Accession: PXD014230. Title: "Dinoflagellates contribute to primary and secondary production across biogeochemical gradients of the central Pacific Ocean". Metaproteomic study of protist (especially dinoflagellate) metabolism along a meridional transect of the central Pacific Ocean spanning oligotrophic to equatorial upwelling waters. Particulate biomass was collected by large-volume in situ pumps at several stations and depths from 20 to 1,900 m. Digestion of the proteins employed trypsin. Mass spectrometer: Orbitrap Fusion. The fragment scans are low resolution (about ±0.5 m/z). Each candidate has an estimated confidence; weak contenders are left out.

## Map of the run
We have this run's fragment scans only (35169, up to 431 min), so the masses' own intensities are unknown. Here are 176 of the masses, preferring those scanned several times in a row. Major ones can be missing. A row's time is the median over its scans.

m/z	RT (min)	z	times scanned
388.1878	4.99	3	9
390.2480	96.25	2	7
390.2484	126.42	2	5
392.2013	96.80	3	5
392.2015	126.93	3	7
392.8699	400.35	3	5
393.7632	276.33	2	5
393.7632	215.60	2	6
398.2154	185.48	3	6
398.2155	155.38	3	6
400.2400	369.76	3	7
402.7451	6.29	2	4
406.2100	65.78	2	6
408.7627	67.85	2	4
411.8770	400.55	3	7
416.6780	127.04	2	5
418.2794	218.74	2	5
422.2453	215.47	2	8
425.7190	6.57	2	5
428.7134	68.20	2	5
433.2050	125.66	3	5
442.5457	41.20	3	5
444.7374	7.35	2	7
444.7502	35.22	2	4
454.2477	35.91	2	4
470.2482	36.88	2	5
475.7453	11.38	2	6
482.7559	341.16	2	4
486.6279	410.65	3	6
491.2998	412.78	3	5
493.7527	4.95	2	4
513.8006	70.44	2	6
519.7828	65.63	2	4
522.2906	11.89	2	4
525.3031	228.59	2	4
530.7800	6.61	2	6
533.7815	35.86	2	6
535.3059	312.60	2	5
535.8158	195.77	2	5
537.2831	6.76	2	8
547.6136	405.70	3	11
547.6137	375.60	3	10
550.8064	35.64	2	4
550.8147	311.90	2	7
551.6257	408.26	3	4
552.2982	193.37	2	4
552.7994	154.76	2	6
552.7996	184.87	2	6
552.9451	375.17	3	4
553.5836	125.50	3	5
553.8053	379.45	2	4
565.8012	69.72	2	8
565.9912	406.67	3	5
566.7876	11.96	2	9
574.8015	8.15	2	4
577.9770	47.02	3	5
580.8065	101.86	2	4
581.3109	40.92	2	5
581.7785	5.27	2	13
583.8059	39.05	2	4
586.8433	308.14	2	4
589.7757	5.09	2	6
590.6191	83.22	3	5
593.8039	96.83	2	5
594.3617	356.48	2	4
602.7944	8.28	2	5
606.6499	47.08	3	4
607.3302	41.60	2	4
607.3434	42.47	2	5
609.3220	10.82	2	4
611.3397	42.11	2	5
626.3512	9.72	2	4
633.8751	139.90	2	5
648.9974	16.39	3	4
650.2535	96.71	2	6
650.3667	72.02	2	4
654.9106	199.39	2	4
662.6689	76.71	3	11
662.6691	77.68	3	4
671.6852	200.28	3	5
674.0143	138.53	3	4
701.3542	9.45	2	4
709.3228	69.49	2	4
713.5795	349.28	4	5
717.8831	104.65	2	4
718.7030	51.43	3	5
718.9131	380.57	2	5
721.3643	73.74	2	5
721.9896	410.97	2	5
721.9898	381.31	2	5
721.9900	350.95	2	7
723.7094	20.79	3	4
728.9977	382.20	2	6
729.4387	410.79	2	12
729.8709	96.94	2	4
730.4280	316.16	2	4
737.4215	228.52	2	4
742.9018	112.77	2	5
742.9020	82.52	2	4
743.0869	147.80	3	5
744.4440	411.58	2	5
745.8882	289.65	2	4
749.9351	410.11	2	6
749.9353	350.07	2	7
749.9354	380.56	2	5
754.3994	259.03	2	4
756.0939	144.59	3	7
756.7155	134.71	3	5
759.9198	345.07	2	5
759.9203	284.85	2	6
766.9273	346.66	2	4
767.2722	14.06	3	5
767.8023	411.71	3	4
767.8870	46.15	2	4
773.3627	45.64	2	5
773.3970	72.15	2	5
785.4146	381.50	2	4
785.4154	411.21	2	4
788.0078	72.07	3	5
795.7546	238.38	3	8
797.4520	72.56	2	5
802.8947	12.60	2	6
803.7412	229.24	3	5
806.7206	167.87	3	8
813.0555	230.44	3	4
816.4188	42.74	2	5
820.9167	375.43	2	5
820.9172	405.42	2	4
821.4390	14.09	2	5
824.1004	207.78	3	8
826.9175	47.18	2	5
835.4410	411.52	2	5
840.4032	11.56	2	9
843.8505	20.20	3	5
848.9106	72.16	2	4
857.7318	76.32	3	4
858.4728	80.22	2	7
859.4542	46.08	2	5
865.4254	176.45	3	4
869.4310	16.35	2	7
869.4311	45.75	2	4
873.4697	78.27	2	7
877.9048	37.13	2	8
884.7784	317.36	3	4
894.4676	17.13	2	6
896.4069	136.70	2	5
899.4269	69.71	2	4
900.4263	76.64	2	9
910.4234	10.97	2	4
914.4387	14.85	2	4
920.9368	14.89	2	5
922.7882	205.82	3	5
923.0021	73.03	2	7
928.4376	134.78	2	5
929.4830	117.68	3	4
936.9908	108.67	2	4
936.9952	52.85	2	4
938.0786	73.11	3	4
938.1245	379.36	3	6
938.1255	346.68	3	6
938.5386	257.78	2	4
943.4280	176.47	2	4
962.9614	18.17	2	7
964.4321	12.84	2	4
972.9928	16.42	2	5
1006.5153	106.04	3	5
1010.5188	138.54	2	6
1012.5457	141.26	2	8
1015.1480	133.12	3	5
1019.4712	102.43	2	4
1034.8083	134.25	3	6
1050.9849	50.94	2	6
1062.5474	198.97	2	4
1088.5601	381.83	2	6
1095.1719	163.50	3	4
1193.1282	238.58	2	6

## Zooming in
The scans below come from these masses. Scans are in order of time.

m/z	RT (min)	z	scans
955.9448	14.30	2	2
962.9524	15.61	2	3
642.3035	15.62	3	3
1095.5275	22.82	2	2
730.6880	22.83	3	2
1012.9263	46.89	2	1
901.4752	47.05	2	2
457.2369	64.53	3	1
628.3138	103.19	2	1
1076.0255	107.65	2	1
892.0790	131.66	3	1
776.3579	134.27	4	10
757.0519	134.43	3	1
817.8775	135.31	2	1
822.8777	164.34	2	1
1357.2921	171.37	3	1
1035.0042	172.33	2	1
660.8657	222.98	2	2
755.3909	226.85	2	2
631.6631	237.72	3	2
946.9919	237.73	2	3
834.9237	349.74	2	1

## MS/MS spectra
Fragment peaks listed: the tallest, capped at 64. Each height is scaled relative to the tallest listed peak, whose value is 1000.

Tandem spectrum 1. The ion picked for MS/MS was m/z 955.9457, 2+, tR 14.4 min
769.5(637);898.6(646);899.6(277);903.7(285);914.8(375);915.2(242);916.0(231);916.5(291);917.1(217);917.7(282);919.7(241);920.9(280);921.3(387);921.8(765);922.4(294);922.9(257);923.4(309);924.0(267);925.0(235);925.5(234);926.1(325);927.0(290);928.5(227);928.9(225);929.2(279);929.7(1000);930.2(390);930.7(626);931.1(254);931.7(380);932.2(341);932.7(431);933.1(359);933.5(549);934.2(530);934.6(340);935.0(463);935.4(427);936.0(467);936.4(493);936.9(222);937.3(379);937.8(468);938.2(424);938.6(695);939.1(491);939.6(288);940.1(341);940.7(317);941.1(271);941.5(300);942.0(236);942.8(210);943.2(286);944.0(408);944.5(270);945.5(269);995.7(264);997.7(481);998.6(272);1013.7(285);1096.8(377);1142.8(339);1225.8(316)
Annotation: no assignments
Potential peptides: no confident match

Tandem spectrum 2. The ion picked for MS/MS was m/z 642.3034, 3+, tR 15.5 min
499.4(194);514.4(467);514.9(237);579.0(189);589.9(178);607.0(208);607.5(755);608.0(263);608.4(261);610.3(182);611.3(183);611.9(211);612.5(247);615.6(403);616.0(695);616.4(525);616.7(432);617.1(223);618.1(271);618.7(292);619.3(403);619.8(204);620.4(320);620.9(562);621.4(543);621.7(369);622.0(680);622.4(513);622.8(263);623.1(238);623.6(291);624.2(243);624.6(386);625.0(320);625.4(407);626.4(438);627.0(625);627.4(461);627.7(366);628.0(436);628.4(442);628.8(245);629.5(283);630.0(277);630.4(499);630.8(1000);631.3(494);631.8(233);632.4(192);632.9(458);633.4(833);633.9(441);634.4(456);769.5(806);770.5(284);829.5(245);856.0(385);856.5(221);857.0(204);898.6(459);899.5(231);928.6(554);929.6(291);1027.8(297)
Annotation: 499.4 is y8++ | 514.4 is b9++ | 579.0 is b10++ | 607.5 is b11++ | 769.5 is y6 | 770.5 is y6 isotope | 829.5 is b7 | 898.6 is y7 | 899.5 is y7 isotope | 928.6 is b8 | 929.6 is b8 isotope | 1027.8 is b9
Potential peptides:
1. (+28.03)-SLENELDVVEGM(+15.99)QFDR | 0.20
2. AQATTQANIQESAPHAGTE | 0.15

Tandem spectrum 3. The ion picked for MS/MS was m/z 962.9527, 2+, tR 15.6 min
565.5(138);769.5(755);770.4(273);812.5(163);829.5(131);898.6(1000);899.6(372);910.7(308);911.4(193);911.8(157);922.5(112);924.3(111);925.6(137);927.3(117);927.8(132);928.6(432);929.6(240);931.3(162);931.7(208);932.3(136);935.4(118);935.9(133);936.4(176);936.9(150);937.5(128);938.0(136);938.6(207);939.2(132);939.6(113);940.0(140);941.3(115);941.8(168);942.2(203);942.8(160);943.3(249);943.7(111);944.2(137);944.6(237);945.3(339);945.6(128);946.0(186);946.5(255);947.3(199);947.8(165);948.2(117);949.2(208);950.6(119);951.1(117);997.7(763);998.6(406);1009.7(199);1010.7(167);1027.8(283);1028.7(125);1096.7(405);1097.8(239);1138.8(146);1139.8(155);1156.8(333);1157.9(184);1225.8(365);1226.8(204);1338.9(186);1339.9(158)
Annotation: no assignments
Potential peptides: no peptide assigned

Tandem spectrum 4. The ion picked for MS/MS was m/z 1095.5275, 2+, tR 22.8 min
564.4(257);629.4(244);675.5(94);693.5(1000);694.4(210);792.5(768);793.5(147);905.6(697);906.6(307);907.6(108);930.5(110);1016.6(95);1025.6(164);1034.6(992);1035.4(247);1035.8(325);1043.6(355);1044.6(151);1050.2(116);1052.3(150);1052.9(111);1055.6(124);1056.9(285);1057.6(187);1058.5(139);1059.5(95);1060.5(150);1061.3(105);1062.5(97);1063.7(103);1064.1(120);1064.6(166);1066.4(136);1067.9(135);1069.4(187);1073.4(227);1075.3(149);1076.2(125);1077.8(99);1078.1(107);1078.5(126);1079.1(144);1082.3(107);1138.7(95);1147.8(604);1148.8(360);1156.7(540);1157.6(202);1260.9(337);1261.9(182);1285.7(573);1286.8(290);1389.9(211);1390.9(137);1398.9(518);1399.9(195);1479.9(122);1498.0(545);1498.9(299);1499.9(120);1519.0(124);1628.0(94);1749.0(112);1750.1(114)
Annotation: 564.4 is y4 | 675.5 is y5-H2O | 693.5 is y5 | 694.4 is y5 isotope | 792.5 is y6 | 793.5 is y6 isotope | 905.6 is y7 | 906.6 is y7 isotope | 930.5 is b8 | 1025.6 is b9-H2O | 1034.6 is y8 | 1043.6 is b9 | 1044.6 is b9 isotope | 1138.7 is b10-H2O | 1147.8 is y9 | 1148.8 is y9 isotope | 1156.7 is b10 | 1157.6 is b10 isotope | 1260.9 is y10 | 1261.9 is y10 isotope | 1285.7 is b11 | 1286.8 is b11 isotope | 1389.9 is y11 | 1390.9 is y11 isotope | 1398.9 is b12 | 1399.9 is b12 isotope | 1479.9 is b13-H2O | 1498.0 is b13 | 1498.9 is b13 isotope | 1519.0 is y12 | 1749.0 is y14 | 1750.1 is y14 isotope
Potential peptides:
1. VDQVDDEELIELVEM(+15.99)EIR | 0.99

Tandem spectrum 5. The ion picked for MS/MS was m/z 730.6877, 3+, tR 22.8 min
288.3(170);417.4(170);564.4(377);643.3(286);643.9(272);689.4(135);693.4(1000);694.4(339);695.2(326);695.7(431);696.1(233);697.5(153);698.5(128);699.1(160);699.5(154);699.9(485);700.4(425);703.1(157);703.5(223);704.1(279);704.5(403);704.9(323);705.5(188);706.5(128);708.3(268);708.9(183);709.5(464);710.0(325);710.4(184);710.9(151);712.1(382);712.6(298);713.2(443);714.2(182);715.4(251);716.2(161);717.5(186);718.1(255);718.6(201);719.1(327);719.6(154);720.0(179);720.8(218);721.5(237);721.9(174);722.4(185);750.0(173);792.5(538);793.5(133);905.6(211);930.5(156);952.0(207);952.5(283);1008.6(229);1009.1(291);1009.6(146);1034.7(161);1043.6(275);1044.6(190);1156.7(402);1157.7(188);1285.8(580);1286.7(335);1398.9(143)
Same neutral mass as scan 4, at another charge and at about the same time. Shared peaks include scan 4's b10, b11, b12, y4, y5, y6, y7 and y8.
Annotation: 288.3 is y2 | 417.4 is y3 | 564.4 is y4 | 643.3 is b11++ | 693.4 is y5 | 694.4 is y5 isotope | 695.7 is y11++ | 699.9 is b12++ | 792.5 is y6 | 793.5 is y6 isotope | 905.6 is y7 | 930.5 is b8 | 952.0 is b16++ | 1008.6 is b17++ | 1034.7 is y8 | 1043.6 is b9 | 1044.6 is b9 isotope | 1156.7 is b10 | 1157.7 is b10 isotope | 1285.8 is b11 | 1286.7 is b11 isotope | 1398.9 is b12
Potential peptides:
1. VDQVDDEELIELVEM(+15.99)EIR | 0.99

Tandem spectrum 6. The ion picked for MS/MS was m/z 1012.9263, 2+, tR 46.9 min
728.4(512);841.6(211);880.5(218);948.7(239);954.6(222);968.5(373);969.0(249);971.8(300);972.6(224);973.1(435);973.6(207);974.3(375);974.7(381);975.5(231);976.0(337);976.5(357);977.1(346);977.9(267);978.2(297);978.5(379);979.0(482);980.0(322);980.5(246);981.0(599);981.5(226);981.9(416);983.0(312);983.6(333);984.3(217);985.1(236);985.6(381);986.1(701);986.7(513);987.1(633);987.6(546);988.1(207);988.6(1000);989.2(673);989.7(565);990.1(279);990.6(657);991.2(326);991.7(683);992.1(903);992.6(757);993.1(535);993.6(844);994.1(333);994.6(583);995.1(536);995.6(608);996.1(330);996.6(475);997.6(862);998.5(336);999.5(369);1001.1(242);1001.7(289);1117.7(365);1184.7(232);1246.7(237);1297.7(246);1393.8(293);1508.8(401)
Annotation: 728.4 is y6 | 841.6 is y7 | 880.5 is a9 | 988.6 is y8 | 1117.7 is y9 | 1184.7 is b11 | 1246.7 is y10 | 1297.7 is b12 | 1393.8 is y11 | 1508.8 is y12
Potential peptides:
1. DGSGSIDFEEFLDM(+15.99)M(+15.99)TAK | 0.90

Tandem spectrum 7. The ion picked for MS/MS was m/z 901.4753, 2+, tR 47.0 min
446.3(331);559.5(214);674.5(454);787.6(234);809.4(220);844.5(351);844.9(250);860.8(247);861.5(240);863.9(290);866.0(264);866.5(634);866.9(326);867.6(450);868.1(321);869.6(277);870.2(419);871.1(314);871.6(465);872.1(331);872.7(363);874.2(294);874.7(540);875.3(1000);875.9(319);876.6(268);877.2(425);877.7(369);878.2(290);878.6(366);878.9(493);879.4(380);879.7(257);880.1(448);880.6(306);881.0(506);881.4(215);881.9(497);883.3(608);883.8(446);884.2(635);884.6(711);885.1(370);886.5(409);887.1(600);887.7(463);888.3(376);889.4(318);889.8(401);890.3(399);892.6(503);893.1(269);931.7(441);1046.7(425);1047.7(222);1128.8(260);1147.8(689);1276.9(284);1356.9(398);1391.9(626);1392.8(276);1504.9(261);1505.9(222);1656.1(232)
Annotation: 446.3 is y4 | 559.5 is y5 | 674.5 is y6 | 787.6 is y7 | 809.4 is y15++ | 844.5 is y8 | 871.6 is b8 | 892.6 is prec-H2O++ | 931.7 is y9 | 1046.7 is y10 | 1047.7 is y10 isotope | 1128.8 is b11 | 1147.8 is y11 | 1276.9 is y12 | 1356.9 is b13 | 1391.9 is y13 | 1392.8 is y13 isotope | 1504.9 is y14 | 1505.9 is y14 isotope | 1656.1 is b16
Potential peptides:
1. LALLDETDSGLDIDALK | 0.50
2. LAILDETDSGLDIDALK | 0.50

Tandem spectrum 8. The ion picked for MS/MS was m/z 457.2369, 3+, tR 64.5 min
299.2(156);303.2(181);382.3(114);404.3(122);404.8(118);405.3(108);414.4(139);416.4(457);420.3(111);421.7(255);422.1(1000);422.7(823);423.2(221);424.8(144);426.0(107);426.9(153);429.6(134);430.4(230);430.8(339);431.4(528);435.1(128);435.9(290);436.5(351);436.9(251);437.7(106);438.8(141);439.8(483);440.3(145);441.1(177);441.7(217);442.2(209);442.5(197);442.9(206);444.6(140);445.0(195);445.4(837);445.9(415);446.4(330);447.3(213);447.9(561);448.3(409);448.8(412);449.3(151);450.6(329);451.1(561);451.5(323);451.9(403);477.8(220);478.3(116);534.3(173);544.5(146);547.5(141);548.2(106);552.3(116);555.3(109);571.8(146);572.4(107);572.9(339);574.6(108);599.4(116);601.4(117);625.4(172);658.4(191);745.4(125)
Annotation: 303.2 is y2 | 416.4 is y3 | 422.7 is y8++ | 477.8 is b9++ or y9-H2O++ | 534.3 is b10++ | 544.5 is y4 | 555.3 is y10++ | 601.4 is y5 | 625.4 is b5 | 658.4 is y6 | 745.4 is y7
Potential peptides:
1. YPHQVSGGQLQR | 0.99

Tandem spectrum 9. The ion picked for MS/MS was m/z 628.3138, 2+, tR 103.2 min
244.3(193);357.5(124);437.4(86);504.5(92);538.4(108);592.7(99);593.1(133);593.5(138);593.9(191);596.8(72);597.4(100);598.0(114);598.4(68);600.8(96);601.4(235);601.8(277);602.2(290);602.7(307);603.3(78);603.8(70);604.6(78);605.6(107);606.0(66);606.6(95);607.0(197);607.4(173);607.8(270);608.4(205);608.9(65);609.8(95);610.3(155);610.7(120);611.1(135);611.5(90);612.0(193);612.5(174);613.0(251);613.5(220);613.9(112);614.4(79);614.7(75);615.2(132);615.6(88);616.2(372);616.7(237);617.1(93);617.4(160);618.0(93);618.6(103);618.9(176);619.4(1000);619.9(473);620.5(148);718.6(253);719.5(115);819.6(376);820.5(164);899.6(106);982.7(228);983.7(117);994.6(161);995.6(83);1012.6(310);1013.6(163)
Annotation: 244.3 is y2 | 357.5 is y3 | 437.4 is b4 | 504.5 is y4 | 538.4 is b5 | 718.6 is y6 | 719.5 is y6 isotope | 819.6 is y7 | 820.5 is y7 isotope | 899.6 is b8 | 982.7 is y8 | 983.7 is y8 isotope | 994.6 is b9-H2O | 995.6 is b9-H2O isotope | 1012.6 is b9 | 1013.6 is b9 isotope
Potential peptides:
1. GSEYTVDFLPK | 0.99

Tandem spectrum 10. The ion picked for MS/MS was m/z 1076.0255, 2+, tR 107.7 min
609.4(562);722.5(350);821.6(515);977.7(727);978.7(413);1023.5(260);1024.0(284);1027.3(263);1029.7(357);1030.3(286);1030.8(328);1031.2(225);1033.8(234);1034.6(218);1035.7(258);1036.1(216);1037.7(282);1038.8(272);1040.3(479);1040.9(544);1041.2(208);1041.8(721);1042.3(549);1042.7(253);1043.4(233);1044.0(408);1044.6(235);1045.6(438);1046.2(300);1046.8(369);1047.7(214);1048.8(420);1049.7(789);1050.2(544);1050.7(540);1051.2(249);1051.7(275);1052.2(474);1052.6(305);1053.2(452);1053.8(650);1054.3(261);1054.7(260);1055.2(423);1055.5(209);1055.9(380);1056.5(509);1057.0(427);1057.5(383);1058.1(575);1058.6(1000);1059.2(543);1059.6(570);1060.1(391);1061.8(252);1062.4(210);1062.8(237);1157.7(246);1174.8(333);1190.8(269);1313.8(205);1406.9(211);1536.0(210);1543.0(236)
Annotation: no assignments
Potential peptides: unassigned

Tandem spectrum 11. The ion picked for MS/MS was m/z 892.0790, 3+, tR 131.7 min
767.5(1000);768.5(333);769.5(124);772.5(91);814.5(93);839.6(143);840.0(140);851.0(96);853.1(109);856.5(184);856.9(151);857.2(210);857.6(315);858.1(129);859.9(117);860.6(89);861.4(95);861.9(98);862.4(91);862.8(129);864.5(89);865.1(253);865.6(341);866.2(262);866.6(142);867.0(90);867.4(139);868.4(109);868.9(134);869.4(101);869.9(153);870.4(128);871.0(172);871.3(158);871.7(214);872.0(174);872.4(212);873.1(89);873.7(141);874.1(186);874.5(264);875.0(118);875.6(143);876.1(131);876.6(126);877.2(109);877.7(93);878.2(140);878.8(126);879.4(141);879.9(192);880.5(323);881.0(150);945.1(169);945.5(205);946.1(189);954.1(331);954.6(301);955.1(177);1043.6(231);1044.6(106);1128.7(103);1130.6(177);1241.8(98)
Annotation: no assignments
Potential peptides: unassigned

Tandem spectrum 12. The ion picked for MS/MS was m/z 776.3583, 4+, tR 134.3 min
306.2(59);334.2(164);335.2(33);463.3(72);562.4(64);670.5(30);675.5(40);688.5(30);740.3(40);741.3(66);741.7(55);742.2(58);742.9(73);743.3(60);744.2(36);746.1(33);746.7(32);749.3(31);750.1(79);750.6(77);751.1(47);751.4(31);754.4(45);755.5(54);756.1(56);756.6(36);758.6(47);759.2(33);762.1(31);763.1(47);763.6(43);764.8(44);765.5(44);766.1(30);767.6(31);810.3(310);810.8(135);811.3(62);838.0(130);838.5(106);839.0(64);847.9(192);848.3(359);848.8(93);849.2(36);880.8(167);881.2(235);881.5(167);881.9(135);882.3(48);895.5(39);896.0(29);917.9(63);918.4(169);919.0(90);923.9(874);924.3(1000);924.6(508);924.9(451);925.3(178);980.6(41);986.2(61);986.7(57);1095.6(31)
Annotation: no assignments
Potential peptides: unidentified

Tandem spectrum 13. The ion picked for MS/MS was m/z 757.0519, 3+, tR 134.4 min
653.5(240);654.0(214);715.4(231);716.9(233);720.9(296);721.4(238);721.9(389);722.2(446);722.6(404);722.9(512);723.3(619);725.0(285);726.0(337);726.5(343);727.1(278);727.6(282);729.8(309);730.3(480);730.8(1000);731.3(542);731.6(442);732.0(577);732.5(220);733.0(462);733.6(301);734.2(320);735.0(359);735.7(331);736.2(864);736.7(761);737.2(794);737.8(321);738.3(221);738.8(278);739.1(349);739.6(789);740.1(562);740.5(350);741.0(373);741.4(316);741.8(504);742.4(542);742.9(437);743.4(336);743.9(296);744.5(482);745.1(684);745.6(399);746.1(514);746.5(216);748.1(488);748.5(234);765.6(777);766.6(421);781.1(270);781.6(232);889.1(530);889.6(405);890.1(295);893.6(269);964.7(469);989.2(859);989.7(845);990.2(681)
Annotation: no assignments
Potential peptides: no reliable match

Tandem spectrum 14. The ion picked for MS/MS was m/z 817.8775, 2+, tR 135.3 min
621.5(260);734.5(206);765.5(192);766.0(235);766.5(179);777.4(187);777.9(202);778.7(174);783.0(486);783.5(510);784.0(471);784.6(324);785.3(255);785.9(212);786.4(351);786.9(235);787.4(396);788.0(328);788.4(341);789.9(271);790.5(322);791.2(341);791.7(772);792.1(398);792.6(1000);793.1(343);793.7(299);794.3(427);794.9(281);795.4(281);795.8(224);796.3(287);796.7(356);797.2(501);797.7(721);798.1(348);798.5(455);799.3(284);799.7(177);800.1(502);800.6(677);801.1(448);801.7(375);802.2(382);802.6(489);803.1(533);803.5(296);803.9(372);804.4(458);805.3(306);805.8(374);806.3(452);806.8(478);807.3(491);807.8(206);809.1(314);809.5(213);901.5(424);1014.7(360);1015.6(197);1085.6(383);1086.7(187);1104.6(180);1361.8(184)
Annotation: 621.5 is b5 | 734.5 is b6 | 786.4 is y6 | 809.1 is prec-H2O++ | 901.5 is y7 | 1014.7 is y8 | 1015.6 is y8 isotope | 1085.6 is y9 | 1086.7 is y9 isotope | 1361.8 is y11
Potential peptides:
1. LC(+57.02)YIALDFD(+14.02)SEM(+15.99)K | 0.20
2. LC(+57.02)YIALDFDSE(+14.02)M(+15.99)K | 0.15

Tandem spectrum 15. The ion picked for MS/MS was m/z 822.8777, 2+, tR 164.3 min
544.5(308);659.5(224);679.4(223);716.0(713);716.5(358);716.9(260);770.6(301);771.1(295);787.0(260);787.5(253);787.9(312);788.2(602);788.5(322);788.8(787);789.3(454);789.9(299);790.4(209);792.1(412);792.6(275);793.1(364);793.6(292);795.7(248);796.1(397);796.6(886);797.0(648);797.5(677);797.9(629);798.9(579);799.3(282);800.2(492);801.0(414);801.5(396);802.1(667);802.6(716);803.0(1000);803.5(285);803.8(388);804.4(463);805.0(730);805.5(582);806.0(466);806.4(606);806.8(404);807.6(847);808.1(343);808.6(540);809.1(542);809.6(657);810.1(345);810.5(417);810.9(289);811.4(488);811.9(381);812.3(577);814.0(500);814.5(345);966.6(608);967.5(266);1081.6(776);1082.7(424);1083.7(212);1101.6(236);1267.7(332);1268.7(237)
Annotation: 544.5 is y5 | 659.5 is y6 | 679.4 is b5 | 716.0 is y11++ | 806.4 is y7 | 814.0 is prec-H2O++ | 966.6 is y8 | 967.5 is y8 isotope | 1081.6 is y9 | 1082.7 is y9 isotope | 1101.6 is b8 | 1267.7 is y10 | 1268.7 is y10 isotope
Potential peptides:
1. ITYWDC(+57.02)FDGQAIR | 0.99

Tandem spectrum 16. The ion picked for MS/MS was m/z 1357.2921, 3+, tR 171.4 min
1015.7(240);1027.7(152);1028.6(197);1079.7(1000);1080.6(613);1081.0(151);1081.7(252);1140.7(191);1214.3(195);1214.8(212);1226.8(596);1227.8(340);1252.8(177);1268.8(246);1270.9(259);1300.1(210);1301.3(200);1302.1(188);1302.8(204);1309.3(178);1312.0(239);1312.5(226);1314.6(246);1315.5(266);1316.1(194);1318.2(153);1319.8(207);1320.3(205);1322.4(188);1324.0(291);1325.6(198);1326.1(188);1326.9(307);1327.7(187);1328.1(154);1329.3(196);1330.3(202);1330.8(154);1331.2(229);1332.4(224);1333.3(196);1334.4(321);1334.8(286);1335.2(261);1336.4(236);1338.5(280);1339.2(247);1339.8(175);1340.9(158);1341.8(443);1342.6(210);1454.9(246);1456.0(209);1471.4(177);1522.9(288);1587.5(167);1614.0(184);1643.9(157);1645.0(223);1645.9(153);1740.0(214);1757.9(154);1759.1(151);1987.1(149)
Annotation: 1027.7 is b10 | 1079.7 is y9 | 1080.6 is y9 isotope | 1140.7 is b11 | 1214.3 is y22++ | 1226.8 is y10 | 1227.8 is y10 isotope | 1268.8 is b12 | 1270.9 is y23++ | 1341.8 is y11 | 1342.6 is y11 isotope | 1454.9 is y12 | 1456.0 is y12 isotope | 1643.9 is b15 | 1757.9 is b16 | 1759.1 is b16 isotope
Potential peptides:
1. SLGQNPTEAELQDM(+15.99)INEVDADGNGTIDFPEFLSLM(+15.99)AR | 0.25
2. SLGQNPTEAELQDM(+15.99)INEVDADGNGTIDFP(+15.99)EFLSLMAR | 0.10

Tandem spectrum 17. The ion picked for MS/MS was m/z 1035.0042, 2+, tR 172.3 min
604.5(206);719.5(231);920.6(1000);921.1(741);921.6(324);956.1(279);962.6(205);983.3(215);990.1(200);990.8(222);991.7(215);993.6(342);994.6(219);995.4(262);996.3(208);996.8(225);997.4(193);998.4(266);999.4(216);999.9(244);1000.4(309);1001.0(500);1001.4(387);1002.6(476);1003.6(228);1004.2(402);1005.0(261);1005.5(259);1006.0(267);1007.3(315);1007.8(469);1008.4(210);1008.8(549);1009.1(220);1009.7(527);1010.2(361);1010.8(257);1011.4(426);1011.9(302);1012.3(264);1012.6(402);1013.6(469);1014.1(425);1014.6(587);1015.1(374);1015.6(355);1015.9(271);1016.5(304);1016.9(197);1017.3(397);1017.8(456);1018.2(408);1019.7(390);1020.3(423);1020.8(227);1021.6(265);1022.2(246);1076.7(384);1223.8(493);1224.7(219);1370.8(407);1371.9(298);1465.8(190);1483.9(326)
Annotation: 604.5 is y6 | 719.5 is y7 | 920.6 is y16++ | 956.1 is y17++ | 993.6 is b9 | 994.6 is b9 isotope | 1076.7 is y10 | 1223.8 is y11 | 1224.7 is y11 isotope | 1370.8 is y12 | 1371.9 is y12 isotope | 1465.8 is b13 | 1483.9 is y13
Potential peptides:
1. SAAPC(+57.02)VLFFDELDSIGTAR | 0.90

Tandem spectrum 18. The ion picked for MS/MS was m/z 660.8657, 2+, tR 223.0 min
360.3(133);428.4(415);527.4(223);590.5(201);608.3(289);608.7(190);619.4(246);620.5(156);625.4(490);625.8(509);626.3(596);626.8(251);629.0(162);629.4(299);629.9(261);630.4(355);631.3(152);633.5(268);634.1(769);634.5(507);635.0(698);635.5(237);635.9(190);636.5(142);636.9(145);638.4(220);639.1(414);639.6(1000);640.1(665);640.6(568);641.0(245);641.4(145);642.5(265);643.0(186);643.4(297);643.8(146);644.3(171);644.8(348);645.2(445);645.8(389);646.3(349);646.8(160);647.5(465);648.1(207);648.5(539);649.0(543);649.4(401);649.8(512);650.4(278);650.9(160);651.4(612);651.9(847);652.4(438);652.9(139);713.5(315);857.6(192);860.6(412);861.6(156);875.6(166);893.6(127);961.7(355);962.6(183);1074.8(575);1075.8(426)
Annotation: 360.3 is b3 | 428.4 is y4 | 527.4 is y5 | 590.5 is b5-H2O | 608.3 is b5 | 626.3 is y6 | 651.9 is prec-H2O++ | 713.5 is y7 | 860.6 is y8 | 861.6 is y8 isotope | 875.6 is b8-H2O | 893.6 is b8 | 961.7 is y9 | 962.6 is y9 isotope
Potential peptides:
1. IM(+15.99)VTFSVVPSPK | 0.99

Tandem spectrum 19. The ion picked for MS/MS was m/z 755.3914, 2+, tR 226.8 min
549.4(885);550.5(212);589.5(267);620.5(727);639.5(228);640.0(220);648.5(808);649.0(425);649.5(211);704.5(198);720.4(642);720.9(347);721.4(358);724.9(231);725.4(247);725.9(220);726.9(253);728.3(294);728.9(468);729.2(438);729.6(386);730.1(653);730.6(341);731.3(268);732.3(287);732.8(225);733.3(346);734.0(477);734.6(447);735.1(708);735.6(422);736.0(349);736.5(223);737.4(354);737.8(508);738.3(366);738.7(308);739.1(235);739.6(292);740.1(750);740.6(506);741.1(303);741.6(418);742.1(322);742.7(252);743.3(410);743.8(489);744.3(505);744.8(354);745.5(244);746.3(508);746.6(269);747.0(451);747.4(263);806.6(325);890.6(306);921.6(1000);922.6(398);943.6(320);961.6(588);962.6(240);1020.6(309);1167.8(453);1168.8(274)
Annotation: 549.4 is y5 | 550.5 is y5 isotope | 589.5 is b5 | 620.5 is y6 | 648.5 is y11++ | 704.5 is b6 | 746.3 is prec-H2O++ | 806.6 is y7 | 890.6 is b7 | 921.6 is y8 | 922.6 is y8 isotope | 961.6 is b8 | 962.6 is b8 isotope | 1020.6 is y9 | 1167.8 is y10 | 1168.8 is y10 isotope
Potential peptides:
1. TIQFVDWAPTGFK | 0.90

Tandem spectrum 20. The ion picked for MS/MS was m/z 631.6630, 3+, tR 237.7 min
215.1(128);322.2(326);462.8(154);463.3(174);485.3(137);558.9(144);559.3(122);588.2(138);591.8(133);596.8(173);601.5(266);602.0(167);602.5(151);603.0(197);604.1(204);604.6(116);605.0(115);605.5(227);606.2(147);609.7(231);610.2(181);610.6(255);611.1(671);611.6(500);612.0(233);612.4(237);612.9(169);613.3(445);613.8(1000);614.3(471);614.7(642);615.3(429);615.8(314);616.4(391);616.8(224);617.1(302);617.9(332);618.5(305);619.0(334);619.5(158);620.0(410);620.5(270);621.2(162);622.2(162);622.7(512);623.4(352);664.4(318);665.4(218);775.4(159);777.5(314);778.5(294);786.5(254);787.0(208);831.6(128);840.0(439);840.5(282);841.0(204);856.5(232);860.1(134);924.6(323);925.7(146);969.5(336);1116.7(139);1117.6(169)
Annotation: 215.1 is b2 | 322.2 is y2 | 485.3 is b9++ | 558.9 is b10++ | 664.4 is y5 | 775.4 is y13++ | 777.5 is y6 | 786.5 is b14++ | 840.0 is y14++ | 856.5 is b8 | 860.1 is b15++ | 924.6 is y7 | 925.7 is y7 isotope | 969.5 is b9 | 1116.7 is b10
Potential peptides:
1. (+28.03)-DAEGQDVLLFIDNIFR | 0.40

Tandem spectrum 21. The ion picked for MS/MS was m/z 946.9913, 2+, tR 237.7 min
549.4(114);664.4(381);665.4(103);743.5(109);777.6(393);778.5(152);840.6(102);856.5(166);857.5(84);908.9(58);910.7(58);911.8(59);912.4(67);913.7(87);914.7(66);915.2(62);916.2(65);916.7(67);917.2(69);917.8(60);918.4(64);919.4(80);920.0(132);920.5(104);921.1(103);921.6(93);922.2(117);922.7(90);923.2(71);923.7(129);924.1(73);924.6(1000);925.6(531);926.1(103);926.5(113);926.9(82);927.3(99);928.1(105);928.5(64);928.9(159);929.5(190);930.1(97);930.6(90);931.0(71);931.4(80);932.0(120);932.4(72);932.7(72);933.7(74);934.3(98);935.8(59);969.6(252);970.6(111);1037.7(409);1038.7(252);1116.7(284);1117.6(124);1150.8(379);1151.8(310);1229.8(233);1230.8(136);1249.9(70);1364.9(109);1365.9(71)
Annotation: 549.4 is y4 | 664.4 is y5 | 665.4 is y5 isotope | 743.5 is b7 | 777.6 is y6 | 778.5 is y6 isotope | 856.5 is b8 | 857.5 is b8 isotope | 924.6 is y7 | 925.6 is y7 isotope | 969.6 is b9 | 970.6 is b9 isotope | 1037.7 is y8 | 1038.7 is y8 isotope | 1116.7 is b10 | 1117.6 is b10 isotope | 1150.8 is y9 | 1151.8 is y9 isotope | 1229.8 is b11 | 1230.8 is b11 isotope | 1249.9 is y10 | 1364.9 is y11 | 1365.9 is y11 isotope
Potential peptides:
1. (+28.03)-DAEGQDVLLFIDNIFR | 0.90

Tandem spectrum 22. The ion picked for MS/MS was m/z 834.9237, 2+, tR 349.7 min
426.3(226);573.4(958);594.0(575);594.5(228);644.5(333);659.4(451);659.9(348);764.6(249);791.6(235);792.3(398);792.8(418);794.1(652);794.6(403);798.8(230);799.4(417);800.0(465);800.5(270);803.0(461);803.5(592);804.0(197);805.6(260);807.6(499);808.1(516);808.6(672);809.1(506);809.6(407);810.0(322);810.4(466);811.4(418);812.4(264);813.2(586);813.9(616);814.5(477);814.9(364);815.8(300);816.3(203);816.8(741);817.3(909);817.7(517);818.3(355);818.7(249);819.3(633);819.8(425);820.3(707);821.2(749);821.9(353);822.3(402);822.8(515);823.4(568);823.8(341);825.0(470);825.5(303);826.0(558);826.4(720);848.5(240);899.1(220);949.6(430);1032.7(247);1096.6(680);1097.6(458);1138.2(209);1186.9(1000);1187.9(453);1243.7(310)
Annotation: 426.3 is b3 | 573.4 is y5 or b4 | 644.5 is y6 | 764.6 is y13++ | 791.6 is y7 | 826.0 is prec-H2O++ | 848.5 is y8 | 949.6 is y9 | 1096.6 is y10 or b9 | 1243.7 is y11
Potential peptides:
1. (+28.03)-LHFFM(+15.99)TGFAPLTSR | 0.90

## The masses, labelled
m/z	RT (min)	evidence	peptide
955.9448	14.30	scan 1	unknown
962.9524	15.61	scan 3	unknown
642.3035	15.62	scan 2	(+28.03)-SLENELDVVEGM(+15.99)QFDR (only a guess)
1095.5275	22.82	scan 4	VDQVDDEELIELVEM(+15.99)EIR
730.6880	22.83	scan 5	VDQVDDEELIELVEM(+15.99)EIR
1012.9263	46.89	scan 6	DGSGSIDFEEFLDM(+15.99)M(+15.99)TAK
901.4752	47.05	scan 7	LALLDETDSGLDIDALK (I or L uncertain)
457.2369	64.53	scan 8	YPHQVSGGQLQR
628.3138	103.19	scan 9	GSEYTVDFLPK
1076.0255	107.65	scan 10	unknown
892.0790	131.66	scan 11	unknown
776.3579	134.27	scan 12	unknown
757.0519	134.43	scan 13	unknown
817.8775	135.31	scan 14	LC(+57.02)YIALDFD(+14.02)SEM(+15.99)K (only a guess)
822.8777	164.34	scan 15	ITYWDC(+57.02)FDGQAIR
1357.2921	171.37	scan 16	SLGQNPTEAELQDM(+15.99)INEVDADGNGTIDFPEFLSLM(+15.99)AR (only a guess)
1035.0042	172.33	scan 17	SAAPC(+57.02)VLFFDELDSIGTAR
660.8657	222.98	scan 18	IM(+15.99)VTFSVVPSPK
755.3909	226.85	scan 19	TIQFVDWAPTGFK
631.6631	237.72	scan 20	(+28.03)-DAEGQDVLLFIDNIFR (only a guess)
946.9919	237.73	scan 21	(+28.03)-DAEGQDVLLFIDNIFR
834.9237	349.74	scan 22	(+28.03)-LHFFM(+15.99)TGFAPLTSR